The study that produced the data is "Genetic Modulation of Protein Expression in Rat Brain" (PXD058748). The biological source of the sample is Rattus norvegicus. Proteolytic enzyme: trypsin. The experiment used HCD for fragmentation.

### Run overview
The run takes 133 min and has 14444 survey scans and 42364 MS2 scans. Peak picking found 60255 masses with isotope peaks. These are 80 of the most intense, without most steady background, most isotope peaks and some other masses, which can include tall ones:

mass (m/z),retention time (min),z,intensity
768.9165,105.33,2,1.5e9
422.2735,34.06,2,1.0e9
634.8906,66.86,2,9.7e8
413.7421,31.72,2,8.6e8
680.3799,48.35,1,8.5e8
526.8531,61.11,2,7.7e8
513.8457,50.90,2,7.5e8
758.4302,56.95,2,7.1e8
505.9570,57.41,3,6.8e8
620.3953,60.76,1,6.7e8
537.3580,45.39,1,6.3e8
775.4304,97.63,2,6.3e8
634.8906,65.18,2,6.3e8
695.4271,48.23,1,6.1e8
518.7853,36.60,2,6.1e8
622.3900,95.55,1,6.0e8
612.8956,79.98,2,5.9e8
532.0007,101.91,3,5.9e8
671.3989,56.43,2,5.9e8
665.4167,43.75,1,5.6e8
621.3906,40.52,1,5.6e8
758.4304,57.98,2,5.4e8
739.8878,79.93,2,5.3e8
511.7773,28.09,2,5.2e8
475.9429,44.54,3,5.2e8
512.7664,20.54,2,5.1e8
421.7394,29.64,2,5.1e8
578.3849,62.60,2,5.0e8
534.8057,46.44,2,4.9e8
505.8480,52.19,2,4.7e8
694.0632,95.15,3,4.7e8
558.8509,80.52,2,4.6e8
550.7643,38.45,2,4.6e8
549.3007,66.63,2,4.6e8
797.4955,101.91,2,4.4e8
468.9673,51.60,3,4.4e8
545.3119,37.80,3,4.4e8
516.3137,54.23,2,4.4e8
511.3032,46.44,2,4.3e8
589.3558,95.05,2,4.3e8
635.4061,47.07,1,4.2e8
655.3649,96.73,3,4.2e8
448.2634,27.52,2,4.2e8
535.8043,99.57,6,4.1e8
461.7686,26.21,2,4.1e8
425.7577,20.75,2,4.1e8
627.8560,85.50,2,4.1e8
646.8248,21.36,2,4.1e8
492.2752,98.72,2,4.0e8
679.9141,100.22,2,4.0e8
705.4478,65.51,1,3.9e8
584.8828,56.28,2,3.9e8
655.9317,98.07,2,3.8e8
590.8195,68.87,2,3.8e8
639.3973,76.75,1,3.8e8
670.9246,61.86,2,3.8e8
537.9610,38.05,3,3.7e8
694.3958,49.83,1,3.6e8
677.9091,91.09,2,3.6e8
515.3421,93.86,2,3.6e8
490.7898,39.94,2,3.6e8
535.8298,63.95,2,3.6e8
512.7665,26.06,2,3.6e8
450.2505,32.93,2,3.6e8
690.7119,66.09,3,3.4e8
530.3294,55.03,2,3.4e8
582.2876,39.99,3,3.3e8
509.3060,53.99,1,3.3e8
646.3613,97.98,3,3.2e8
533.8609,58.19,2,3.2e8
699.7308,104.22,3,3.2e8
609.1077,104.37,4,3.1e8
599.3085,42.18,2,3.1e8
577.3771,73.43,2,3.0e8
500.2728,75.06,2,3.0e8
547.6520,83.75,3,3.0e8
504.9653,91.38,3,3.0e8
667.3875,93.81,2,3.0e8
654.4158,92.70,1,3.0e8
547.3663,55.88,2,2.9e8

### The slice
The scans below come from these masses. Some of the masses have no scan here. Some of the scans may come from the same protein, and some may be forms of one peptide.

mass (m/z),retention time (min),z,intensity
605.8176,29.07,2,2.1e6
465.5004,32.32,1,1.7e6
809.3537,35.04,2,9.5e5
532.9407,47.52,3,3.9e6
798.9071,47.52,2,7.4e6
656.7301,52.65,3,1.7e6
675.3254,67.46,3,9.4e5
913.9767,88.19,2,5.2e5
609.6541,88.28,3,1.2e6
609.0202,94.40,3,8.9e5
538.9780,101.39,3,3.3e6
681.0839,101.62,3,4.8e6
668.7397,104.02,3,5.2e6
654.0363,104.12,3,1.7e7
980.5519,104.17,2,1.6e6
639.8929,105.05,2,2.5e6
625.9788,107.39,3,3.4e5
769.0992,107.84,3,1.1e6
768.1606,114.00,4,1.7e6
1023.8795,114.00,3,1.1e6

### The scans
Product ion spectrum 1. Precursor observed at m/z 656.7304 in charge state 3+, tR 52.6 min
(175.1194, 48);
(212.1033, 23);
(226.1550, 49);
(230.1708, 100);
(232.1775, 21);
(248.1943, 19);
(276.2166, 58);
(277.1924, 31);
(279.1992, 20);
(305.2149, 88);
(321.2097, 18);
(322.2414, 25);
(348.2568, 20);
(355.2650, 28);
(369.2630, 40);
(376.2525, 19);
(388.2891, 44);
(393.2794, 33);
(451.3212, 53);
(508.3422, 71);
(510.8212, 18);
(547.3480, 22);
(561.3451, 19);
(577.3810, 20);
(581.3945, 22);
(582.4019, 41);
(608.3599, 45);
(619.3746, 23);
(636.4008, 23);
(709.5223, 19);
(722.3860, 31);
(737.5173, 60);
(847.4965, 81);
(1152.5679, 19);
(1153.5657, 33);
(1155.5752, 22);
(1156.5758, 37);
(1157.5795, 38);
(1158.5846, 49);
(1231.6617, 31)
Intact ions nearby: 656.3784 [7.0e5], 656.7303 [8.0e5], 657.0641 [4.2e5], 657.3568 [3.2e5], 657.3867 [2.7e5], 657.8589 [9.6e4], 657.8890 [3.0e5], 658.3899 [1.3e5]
Assignments:
whole tag	305.2149
y5	847.4965
y2	508.3422
b1	737.5173
y1	451.3212
b1 2+	369.2630
y9	1231.6617
y3	636.4008
y3-NH3	619.3746
a1	709.5223
b5 2+	561.3451
b4 2+	510.8212
Leading candidate: (+304.21)-K(+304.21)PEGTPNQGK(+304.21)
Certainty: very high, 99%
From: Ribosome-binding protein 1 (Rrbp1, F1M853)

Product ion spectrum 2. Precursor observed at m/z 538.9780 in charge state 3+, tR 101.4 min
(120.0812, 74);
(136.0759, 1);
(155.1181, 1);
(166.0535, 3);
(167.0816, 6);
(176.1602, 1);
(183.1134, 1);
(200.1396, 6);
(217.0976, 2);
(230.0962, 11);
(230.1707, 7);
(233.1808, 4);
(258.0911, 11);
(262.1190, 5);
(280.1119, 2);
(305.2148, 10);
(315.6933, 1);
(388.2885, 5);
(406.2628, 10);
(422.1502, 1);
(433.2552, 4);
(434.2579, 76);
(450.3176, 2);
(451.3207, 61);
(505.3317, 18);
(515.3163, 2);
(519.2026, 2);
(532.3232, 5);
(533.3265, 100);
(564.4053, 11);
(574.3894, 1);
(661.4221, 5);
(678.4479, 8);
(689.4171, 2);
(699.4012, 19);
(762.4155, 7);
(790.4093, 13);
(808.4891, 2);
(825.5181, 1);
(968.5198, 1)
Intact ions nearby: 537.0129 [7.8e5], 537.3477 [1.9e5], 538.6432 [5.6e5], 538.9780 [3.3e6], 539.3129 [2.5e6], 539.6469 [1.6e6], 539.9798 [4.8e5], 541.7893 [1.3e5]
Assignments:
b2	533.3265
b1	434.2579
imm. F	120.0812
y1	451.3207
a2	505.3317
b4	790.4093
internal PC(+57.02)-CO	230.0962
y2	564.4053
internal PC(+57.02)	258.0911
a1	406.2628
whole tag	305.2148
y3	678.4479
a4	762.4155
internal FN	262.1190
y3-NH3	661.4221
internal PC(+57.02)FN	519.2026
y4-NH3	808.4891
b2-H2O	515.3163
internal C(+57.02)FN	422.1502
y5-NH3	968.5198
y4	825.5181
Leading candidate: (+304.21)-EVPC(+57.02)FNIK(+304.21)
Certainty: very high, 99%
From: Vacuolar protein sorting 13 homolog A (Vps13a, A0A8I5ZVN0)

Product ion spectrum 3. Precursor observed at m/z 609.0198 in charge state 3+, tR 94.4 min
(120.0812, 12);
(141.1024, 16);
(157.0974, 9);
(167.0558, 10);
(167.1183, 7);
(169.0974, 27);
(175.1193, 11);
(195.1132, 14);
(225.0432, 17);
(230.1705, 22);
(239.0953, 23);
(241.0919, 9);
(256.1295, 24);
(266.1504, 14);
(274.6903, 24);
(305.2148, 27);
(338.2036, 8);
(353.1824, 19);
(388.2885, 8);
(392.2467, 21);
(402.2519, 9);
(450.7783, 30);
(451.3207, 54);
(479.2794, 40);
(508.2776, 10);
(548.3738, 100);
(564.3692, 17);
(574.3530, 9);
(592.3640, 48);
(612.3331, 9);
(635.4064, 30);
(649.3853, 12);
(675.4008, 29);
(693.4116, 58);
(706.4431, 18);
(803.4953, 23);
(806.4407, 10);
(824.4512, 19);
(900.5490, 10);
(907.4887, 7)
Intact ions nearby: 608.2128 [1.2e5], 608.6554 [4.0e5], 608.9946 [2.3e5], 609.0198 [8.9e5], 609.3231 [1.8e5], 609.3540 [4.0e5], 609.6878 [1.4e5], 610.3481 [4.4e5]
Assignments:
y2	548.3738
b4	693.4116
y1	451.3207
b3	592.3640
b2	479.2794
y3	635.4064
y6 2+	450.7783
b4-H2O	675.4008
internal PA	169.0974
whole tag	305.2148
internal PAS	256.1295
y2 2+	274.6903
y5	803.4953
b1	392.2467
internal PPAS	353.1824
b5	824.4512
y4	706.4431
a3	564.3692
internal PA-CO	141.1024
internal PP	195.1132
internal PPA	266.1504
y6	900.5490
b5-H2O	806.4407
y5 2+	402.2519
b3-H2O	574.3530
internal PP-CO	167.1183
b6-H2O	907.4887
Leading candidate: (+304.21)-SSITMTPPASPK(+304.21)
Certainty: very high, 99%
From: Ankyrin-3 (Ank3, O70511)

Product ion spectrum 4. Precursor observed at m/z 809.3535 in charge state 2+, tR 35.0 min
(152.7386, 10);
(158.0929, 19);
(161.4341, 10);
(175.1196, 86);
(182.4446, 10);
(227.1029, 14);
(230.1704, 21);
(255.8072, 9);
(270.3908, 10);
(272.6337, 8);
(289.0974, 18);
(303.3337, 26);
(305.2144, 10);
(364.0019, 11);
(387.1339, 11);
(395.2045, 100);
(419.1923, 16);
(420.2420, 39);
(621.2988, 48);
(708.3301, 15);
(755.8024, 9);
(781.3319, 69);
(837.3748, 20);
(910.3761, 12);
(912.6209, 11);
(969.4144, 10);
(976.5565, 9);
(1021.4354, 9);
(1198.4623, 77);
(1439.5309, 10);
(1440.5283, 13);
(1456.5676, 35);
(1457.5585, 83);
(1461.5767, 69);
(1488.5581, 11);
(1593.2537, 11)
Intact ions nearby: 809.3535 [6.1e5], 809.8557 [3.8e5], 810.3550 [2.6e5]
Assignments:
y3	395.2045
y1	175.1196
y9	1198.4623
y6	781.3319
y5	621.2988
b1	420.2420
b4	837.3748
y1-NH3	158.0929
internal C(+57.02)Q	289.0974
b3	708.3301
internal PE	227.1029
y7	910.3761
internal EC(+57.02)P	387.1339
whole tag	305.2144
Leading candidate: (+304.21)-DC(+57.02)QEC(+57.02)PEGYR
Certainty: very high, 99%
From: Filamin A (Flna, A0A8I5ZV49)

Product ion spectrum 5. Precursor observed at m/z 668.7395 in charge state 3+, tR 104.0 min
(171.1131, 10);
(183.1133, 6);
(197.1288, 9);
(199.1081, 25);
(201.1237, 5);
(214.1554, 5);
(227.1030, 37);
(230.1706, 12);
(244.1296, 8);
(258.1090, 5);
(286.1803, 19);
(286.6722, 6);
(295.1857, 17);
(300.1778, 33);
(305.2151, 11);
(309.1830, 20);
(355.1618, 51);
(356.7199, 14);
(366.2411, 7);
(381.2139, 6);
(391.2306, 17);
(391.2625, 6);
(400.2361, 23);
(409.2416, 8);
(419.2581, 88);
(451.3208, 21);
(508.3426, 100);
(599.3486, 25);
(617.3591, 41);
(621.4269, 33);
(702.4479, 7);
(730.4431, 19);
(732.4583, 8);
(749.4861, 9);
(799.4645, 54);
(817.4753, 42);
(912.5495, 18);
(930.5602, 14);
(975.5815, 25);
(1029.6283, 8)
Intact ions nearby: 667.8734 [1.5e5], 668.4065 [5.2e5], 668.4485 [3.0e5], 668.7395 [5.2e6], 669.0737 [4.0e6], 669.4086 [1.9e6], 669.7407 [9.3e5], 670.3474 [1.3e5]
Assignments:
y2	508.3426
b1	419.2581
b5-H2O	799.4645
internal PEQ	355.1618
b5	817.4753
b3	617.3591
internal PE	227.1030
y3	621.4269
internal PT	199.1081
b3-H2O	599.3486
y6	975.5815
y1	451.3208
b4	730.4431
b6-H2O	912.5495
b6	930.5602
whole tag	305.2151
internal IG	171.1131
y4	749.4861
internal VP	197.1288
y4-NH3	732.4583
b7	1029.6283
a4	702.4479
internal IS-H2O	183.1133
a1	391.2625
internal IS	201.1237
internal EQ	258.1090
Leading candidate: (+304.21)-NPTISLVPEQIGK(+304.21)
Certainty: very high, 99%
From: TOM1-like protein 1 (Tom1l1, F1LM81)

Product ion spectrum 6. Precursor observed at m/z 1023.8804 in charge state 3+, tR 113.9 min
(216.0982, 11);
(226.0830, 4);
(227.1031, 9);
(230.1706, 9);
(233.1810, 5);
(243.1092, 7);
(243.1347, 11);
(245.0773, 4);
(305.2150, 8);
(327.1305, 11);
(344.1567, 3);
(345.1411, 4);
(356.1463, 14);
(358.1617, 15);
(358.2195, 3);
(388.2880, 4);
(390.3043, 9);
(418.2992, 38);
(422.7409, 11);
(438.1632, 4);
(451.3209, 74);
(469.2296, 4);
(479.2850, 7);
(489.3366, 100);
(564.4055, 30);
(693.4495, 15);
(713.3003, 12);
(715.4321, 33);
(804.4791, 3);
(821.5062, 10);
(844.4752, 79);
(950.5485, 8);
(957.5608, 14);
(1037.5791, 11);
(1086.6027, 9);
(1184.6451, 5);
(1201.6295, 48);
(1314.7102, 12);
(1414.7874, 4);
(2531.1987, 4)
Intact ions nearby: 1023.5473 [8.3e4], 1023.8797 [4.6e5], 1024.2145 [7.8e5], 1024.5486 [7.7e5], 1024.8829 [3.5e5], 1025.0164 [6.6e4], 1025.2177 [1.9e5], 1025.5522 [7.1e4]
Assignments:
b2	489.3366
b5	844.4752
y1	451.3209
b8	1201.6295
b1	418.2992
b4	715.4321
y2	564.4055
y3	693.4495
internal LED	358.1617
internal PEE	356.1463
b6	957.5608
b9	1314.7102
internal PEELED	713.3003
internal NT	216.0982
y6	1037.5791
internal NTE-H2O	327.1305
internal EL	243.1347
y4	821.5062
a1	390.3043
b7	1086.6027
internal PE	227.1031
whole tag	305.2150
y5	950.5485
internal QN	243.1092
y7	1184.6451
internal ED	245.0773
internal NTE	345.1411
internal PEEL	469.2296
y4-NH3	804.4791
internal QNT	344.1567
Leading candidate: (+304.21)-LAPEELEDLVQNTEFSEQELK(+304.21)
Certainty: very high, 99%
From: Hippocalcin-like protein 4 (Hpcal4, P35332)

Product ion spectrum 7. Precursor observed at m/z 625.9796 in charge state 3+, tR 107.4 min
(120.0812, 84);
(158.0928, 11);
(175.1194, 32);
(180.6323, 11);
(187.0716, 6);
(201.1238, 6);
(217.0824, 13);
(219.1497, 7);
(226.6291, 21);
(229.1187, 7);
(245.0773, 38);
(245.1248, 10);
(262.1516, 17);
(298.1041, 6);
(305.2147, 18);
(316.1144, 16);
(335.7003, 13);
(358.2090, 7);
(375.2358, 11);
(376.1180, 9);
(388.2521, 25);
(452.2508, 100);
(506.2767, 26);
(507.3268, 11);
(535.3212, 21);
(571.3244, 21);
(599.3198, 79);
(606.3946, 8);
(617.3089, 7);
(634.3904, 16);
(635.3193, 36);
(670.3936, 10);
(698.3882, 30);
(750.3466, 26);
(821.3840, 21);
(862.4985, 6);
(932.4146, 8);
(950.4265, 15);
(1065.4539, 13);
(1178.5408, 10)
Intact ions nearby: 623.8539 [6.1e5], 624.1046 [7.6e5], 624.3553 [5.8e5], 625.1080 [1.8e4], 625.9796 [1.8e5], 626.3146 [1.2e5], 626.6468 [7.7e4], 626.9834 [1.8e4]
Assignments:
b1	452.2508
imm. F	120.0812
b2	599.3198
internal DE	245.0773
y5	635.3193
y1	175.1194
b3	698.3882
y4	506.2767
y6	750.3466
b2-CH4SO	535.3212
a2	571.3244
y7	821.3840
whole tag	305.2147
y2	262.1516
internal DEA	316.1144
b3-CH4SO	634.3904
y8	950.4265
y9	1065.4539
internal DE-CO	217.0824
y3	375.2358
y1-NH3	158.0928
y10	1178.5408
a3	670.3936
y2-NH3	245.1248
internal DEM	376.1180
y8-H2O	932.4146
internal LD	229.1187
y5-H2O	617.3089
y3-NH3	358.2090
internal DEA-H2O	298.1041
internal LS	201.1238
internal AD	187.0716
b5-CH4SO	862.4985
Leading candidate: (+304.21)-M(+15.99)FVLDEADEMLSR
Certainty: very high, 99%
From: RNA helicase (Eif4a1, F7F7A6)

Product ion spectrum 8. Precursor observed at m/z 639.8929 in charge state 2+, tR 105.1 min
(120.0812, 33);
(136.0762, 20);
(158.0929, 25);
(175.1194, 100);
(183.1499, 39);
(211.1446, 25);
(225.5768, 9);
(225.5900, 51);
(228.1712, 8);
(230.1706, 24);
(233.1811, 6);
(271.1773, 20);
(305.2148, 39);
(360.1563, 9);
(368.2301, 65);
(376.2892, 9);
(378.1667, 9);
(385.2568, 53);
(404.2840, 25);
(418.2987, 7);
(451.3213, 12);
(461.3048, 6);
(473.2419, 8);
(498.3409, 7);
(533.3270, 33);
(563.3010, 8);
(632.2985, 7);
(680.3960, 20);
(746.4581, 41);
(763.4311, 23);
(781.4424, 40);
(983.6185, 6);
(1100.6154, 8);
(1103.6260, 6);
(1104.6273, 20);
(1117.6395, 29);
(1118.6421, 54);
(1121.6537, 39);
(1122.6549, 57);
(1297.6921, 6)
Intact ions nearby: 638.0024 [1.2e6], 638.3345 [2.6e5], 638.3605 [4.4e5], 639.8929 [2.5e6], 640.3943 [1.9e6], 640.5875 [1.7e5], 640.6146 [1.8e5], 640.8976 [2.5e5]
Assignments:
y1	175.1194
y3-NH3	368.2301
y3	385.2568
y6	746.4581
b4	781.4424
internal IP-CO	183.1499
whole tag	305.2148
imm. F	120.0812
b2	533.3270
y1-NH3	158.0929
b1	404.2840
internal IP	211.1446
b4-H2O	763.4311
b3	680.3960
y2-NH3	271.1773
internal EFT-H2O	360.1563
internal EFT	378.1667
a1	376.2892
y4	498.3409
Leading candidate: (+304.21)-VEFTIPLR
Certainty: very high, 99%
From: Dpy-19 like C-mannosyltransferase 3 (Dpy19l3, D4A9G5)

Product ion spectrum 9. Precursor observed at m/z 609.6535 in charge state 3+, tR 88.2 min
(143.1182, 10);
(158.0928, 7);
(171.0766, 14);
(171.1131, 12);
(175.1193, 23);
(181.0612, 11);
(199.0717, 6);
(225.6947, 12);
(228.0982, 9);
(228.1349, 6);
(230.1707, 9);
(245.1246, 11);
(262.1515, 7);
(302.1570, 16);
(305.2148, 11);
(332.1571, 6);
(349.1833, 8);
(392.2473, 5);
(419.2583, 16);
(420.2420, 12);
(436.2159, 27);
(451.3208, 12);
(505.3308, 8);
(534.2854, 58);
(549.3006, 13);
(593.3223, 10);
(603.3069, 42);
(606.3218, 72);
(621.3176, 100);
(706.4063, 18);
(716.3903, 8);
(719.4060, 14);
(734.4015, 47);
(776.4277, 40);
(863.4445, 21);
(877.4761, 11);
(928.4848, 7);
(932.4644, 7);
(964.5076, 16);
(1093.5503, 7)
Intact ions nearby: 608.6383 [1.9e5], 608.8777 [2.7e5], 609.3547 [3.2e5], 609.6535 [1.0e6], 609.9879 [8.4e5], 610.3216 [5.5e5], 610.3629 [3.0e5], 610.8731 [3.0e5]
Assignments:
b3	621.3176
y6	606.3218
b2	534.2854
b4	734.4015
b3-H2O	603.3069
y8	776.4277
y4	436.2159
y1	175.1193
b5	863.4445
a4	706.4063
b1	419.2583
y10	964.5076
y7	719.4060
y5	549.3006
internal GL	171.1131
whole tag	305.2148
y2-NH3	245.1246
y9	877.4761
internal GL-CO	143.1182
a3	593.3223
y3	349.1833
b4-H2O	716.3903
b6-H2O	932.4644
y2	262.1515
y1-NH3	158.0928
y11	1093.5503
internal GLG	228.1349
y3-NH3	332.1571
Leading candidate: (+304.21)-NDSLESTGLGLSSSR
Certainty: very high, 99%
From: Syndetin (Vps50, F1LSG8)

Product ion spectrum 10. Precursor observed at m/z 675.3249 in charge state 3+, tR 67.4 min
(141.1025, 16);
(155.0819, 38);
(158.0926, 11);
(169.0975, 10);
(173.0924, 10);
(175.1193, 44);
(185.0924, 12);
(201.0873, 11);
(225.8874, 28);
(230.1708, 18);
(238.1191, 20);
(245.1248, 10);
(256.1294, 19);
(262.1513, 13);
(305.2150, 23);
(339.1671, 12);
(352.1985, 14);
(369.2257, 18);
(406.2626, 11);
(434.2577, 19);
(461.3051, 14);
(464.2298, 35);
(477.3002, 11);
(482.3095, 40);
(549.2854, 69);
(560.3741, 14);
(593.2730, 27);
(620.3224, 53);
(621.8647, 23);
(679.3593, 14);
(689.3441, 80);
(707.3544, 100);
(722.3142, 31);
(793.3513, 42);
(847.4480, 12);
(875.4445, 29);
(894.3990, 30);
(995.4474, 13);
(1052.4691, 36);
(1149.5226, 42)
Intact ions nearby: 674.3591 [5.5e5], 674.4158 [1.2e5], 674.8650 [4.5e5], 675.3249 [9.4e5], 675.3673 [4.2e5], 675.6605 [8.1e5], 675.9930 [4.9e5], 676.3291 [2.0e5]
Assignments:
b4	707.3544
b4-H2O	689.3441
b2	549.2854
b3	620.3224
y1	175.1193
y7	793.3513
y11	1149.5226
internal PG	155.0819
y10	1052.4691
y4	464.2298
y6	722.3142
y8	894.3990
b6	875.4445
y5	593.2730
whole tag	305.2150
internal ASP-H2O	238.1191
internal ASP	256.1294
b1	434.2577
internal PA-CO	141.1025
a4	679.3593
y2	262.1513
y9	995.4474
internal SP	185.0924
a6	847.4480
internal AE	201.0873
y1-NH3	158.0926
a1	406.2626
internal TA	173.0924
internal PA	169.0975
y2-NH3	245.1248
Leading candidate: (+304.21)-EDASPAPGTTAEEAMSR
Certainty: very high, 99%
From: Large proline-rich protein BAG6 (Bag6, Q6MG49)

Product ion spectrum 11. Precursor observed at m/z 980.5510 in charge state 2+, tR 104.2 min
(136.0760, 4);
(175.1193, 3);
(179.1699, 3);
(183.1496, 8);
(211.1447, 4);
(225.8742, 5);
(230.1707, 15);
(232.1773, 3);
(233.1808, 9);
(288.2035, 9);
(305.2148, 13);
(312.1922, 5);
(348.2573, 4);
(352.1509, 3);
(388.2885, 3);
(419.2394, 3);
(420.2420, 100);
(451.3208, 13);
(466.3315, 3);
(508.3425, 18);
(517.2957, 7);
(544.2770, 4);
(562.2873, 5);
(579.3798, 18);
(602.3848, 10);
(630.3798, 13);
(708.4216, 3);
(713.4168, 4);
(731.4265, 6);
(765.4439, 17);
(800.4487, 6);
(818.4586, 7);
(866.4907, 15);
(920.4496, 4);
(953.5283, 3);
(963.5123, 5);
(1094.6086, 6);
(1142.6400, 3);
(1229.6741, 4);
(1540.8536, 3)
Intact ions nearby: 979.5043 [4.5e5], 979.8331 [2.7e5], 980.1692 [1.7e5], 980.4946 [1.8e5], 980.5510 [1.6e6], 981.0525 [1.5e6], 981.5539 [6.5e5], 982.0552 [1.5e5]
Assignments:
b1	420.2420
y3	579.3798
y2	508.3425
y5	765.4439
y6	866.4907
whole tag	305.2148
y1	451.3208
b3	630.3798
a3	602.3848
internal PI-CO	183.1496
b5	818.4586
b2	517.2957
b5-H2O	800.4487
b7	1094.6086
b4	731.4265
internal PIT	312.1922
b6-H2O	963.5123
internal PITSY	562.2873
y9	1229.6741
imm. Y	136.0760
internal PI	211.1447
b4-H2O	713.4168
y8	1142.6400
y12	1540.8536
y4	708.4216
internal TSY	352.1509
Leading candidate: (+304.21)-DPITSYLTGEAGK(+304.21)
Certainty: very high, 99%
From: Ankyrin-3 (Ank3, O70511)

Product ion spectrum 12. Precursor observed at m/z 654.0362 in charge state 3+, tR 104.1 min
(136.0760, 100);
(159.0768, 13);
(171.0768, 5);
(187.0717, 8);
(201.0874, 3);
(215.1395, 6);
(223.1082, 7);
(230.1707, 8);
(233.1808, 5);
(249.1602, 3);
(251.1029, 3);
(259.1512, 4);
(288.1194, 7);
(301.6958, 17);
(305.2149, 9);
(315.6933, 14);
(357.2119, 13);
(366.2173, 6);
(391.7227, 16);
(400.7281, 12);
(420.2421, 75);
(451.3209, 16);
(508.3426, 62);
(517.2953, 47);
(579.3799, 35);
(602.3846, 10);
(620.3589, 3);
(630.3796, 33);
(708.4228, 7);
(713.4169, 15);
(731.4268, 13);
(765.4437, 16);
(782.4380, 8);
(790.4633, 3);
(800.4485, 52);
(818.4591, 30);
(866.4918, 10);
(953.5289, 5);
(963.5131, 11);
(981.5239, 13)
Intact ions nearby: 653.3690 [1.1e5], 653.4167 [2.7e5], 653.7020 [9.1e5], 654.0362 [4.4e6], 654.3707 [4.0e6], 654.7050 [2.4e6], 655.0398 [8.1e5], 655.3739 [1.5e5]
Same neutral mass as scan 11, at another charge and at about the same time. The peaks in common include that scan's b4, b5, y1, y2, y3, y4, y5 and y6.
Assignments:
imm. Y	136.0760
b1	420.2421
y2	508.3426
b5-H2O	800.4485
b2	517.2953
y3	579.3799
b3	630.3796
b5	818.4591
y5	765.4437
y1	451.3209
b4-H2O	713.4169
b6	981.5239
internal TG	159.0768
b4	731.4268
b6-H2O	963.5131
y6	866.4918
a3	602.3846
whole tag	305.2149
internal GE	187.0717
y4	708.4228
internal SY-CO	223.1082
internal TGE	288.1194
internal IT	215.1395
a6	953.5289
internal SY	251.1029
a5	790.4633
internal EA	201.0874
Leading candidate: (+304.21)-DPITSYLTGEAGK(+304.21)
Certainty: very high, 99%
From: Ankyrin-3 (Ank3, O70511)

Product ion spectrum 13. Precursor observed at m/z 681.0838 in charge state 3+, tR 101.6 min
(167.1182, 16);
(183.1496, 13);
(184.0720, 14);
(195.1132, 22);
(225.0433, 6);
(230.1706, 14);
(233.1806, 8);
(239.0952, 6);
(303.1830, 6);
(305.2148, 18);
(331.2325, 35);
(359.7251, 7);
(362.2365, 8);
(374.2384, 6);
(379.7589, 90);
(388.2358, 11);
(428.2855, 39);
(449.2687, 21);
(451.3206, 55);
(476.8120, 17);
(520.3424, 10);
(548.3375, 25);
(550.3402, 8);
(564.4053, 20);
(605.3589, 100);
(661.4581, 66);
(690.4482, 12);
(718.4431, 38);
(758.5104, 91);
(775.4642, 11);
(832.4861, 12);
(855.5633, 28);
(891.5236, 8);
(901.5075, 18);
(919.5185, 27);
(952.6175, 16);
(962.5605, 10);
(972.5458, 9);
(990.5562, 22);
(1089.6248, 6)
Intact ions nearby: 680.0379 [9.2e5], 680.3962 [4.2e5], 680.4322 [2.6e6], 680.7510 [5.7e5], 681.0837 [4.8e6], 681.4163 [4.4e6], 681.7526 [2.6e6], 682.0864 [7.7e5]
Assignments:
b4	605.3589
y4	758.5104
y4 2+	379.7589
y3	661.4581
y1	451.3206
y5 2+	428.2855
b5	718.4431
y3 2+	331.2325
y5	855.5633
b8	919.5185
b3	548.3375
b9	990.5562
internal PP	195.1132
b2	449.2687
y2	564.4053
whole tag	305.2148
b8-H2O	901.5075
y6 2+	476.8120
internal PP-CO	167.1182
y6	952.6175
b7	832.4861
a5	690.4482
b6	775.4642
a3	520.3424
a9	962.5605
b9-H2O	972.5458
b1	362.2365
a8	891.5236
b10	1089.6248
Leading candidate: (+304.21)-GSVGIGGSAVPPPPIK(+304.21)
Certainty: very high, 99%
From: YTH domain-containing family protein (Ythdf3, A6IH99)

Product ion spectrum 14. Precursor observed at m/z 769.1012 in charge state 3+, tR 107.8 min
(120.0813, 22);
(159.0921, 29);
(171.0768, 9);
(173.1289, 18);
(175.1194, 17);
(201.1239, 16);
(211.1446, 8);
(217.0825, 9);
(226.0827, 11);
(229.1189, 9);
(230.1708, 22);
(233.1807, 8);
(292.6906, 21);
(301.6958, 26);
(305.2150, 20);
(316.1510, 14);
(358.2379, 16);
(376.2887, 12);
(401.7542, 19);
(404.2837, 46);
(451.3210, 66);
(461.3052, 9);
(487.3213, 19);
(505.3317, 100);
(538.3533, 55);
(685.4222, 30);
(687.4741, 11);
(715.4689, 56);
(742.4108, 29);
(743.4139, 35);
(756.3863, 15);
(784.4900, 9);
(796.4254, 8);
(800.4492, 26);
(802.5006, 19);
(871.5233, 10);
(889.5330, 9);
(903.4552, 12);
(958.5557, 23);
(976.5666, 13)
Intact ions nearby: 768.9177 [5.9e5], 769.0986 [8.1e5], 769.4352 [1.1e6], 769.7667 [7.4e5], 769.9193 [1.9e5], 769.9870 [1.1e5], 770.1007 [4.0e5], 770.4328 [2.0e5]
Assignments:
b2	505.3317
y1	451.3210
b4	715.4689
y2	538.3533
b1	404.2837
y3	685.4222
y4	800.4492
b7-H2O	958.5557
imm. F	120.0813
whole tag	305.2150
b2-H2O	487.3213
b5	802.5006
internal LS-CO	173.1289
internal LS	201.1239
internal SLD	316.1510
b7	976.5666
a1	376.2887
a4	687.4741
b6-H2O	871.5233
internal LD	229.1189
internal DT	217.0825
b6	889.5330
b5-H2O	784.4900
internal PL	211.1446
Leading candidate: (+304.21)-VTPLSSSLDTSLDFSK(+304.21)
Certainty: very high, 99%
From: Similar to UV radiation resistance associated, isoform CRA_d (Uvrag, A6I6F4)

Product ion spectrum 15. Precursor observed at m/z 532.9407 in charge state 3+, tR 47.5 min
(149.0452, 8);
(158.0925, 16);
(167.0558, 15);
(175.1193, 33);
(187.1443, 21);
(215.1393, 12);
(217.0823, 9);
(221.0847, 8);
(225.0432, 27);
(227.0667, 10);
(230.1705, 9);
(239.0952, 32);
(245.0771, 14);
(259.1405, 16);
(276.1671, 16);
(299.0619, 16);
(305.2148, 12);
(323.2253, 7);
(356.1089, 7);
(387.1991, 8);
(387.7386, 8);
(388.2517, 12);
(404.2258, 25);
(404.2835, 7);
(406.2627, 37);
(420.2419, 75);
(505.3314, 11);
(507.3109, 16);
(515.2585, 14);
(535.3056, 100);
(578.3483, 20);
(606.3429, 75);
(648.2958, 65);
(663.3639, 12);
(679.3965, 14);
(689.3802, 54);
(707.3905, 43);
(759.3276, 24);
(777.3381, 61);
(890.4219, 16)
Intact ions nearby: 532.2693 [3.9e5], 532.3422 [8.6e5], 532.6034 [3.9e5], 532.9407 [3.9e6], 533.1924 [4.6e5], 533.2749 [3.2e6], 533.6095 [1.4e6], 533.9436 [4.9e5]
Assignments:
b2	535.3056
b3	606.3429
y5	648.2958
y6	777.3381
b4-H2O	689.3802
b4	707.3905
b1	406.2627
y1	175.1193
y3	404.2258
y6-H2O	759.3276
internal TL-CO	187.1443
a3	578.3483
y2	276.1671
y1-NH3	158.0925
a2	507.3109
y7	890.4219
y2-NH3	259.1405
y4-H2O	515.2585
a4	679.3965
internal ED	245.0771
internal TL	215.1393
whole tag	305.2148
internal ED-H2O	227.0667
internal ED-CO	217.0823
y3-NH3	387.1991
Leading candidate: (+304.21)-TEATLEDEQTR
Certainty: very high, 99%
From: Ribosome-binding protein 1 (Rrbp1, F1M853)

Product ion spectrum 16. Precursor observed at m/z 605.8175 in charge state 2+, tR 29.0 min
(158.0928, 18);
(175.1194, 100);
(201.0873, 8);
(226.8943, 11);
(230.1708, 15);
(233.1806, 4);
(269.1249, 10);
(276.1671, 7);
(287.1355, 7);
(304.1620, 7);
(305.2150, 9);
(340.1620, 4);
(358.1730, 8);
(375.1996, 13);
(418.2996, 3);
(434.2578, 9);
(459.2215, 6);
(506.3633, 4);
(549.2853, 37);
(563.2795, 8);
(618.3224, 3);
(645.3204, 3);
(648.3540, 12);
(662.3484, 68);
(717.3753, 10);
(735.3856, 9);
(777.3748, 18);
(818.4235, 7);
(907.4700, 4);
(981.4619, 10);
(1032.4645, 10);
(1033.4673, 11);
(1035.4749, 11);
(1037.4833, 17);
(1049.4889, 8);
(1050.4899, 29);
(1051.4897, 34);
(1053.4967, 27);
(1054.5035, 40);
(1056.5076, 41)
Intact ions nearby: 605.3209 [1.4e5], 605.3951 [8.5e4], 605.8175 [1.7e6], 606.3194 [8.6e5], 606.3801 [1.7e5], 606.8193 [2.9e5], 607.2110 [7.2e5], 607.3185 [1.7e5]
Assignments:
y1	175.1194
y6	662.3484
b2	549.2853
y1-NH3	158.0928
y7	777.3748
y3	375.1996
b3	648.3540
b4-H2O	717.3753
b1	434.2578
b4	735.3856
whole tag	305.2150
y5	563.2795
y3-NH3	358.1730
internal AE	201.0873
b5-H2O	818.4235
y2	304.1620
y2-NH3	287.1355
y4-NH3	459.2215
b6	907.4700
y6-NH3	645.3204
Leading candidate: (+304.21)-EDVSTAER
Certainty: very high, 99%
From: Unconventional myosin-XVI (Myo16, Q9ERC1)

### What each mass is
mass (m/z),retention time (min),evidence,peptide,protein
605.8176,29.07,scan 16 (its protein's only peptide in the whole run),(+304.21)-EDVSTAER,Myo16 (rests on one peptide)
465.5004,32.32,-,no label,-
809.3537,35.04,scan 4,(+304.21)-DC(+57.02)QEC(+57.02)PEGYR,Flna
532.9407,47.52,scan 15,(+304.21)-TEATLEDEQTR,Rrbp1
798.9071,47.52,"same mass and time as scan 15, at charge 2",(+304.21)-TEATLEDEQTR,Rrbp1
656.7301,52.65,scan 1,(+304.21)-K(+304.21)PEGTPNQGK(+304.21),Rrbp1
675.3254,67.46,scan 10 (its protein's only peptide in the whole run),(+304.21)-EDASPAPGTTAEEAMSR,Bag6 (rests on one peptide)
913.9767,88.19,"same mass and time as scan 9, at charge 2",(+304.21)-NDSLESTGLGLSSSR,Vps50
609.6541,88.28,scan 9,(+304.21)-NDSLESTGLGLSSSR,Vps50
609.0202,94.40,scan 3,(+304.21)-SSITMTPPASPK(+304.21),Ank3
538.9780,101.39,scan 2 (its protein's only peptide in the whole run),(+304.21)-EVPC(+57.02)FNIK(+304.21),Vps13a (rests on one peptide)
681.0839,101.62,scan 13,(+304.21)-GSVGIGGSAVPPPPIK(+304.21),Ythdf3
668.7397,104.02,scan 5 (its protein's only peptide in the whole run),(+304.21)-NPTISLVPEQIGK(+304.21),Tom1l1 (rests on one peptide)
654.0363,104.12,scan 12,(+304.21)-DPITSYLTGEAGK(+304.21),Ank3
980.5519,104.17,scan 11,(+304.21)-DPITSYLTGEAGK(+304.21),Ank3
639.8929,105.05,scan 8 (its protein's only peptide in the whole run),(+304.21)-VEFTIPLR,Dpy19l3 (rests on one peptide)
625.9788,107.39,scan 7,(+304.21)-M(+15.99)FVLDEADEMLSR,Eif4a1
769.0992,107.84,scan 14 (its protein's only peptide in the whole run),(+304.21)-VTPLSSSLDTSLDFSK(+304.21),Uvrag (rests on one peptide)
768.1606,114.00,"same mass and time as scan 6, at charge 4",(+304.21)-LAPEELEDLVQNTEFSEQELK(+304.21),Hpcal4
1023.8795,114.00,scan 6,(+304.21)-LAPEELEDLVQNTEFSEQELK(+304.21),Hpcal4

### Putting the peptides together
- Scans 1 and 15: 2 peptides of Ribosome-binding protein 1 (Rrbp1, F1M853). These scans cover residues 421-430 and 1340-1350 of its 1453 residues.
- Scans 3, 11 and 12: 2 peptides of Ankyrin-3 (Ank3, O70511). These scans cover residues 1636-1647 and 2481-2493 of its 2622 residues.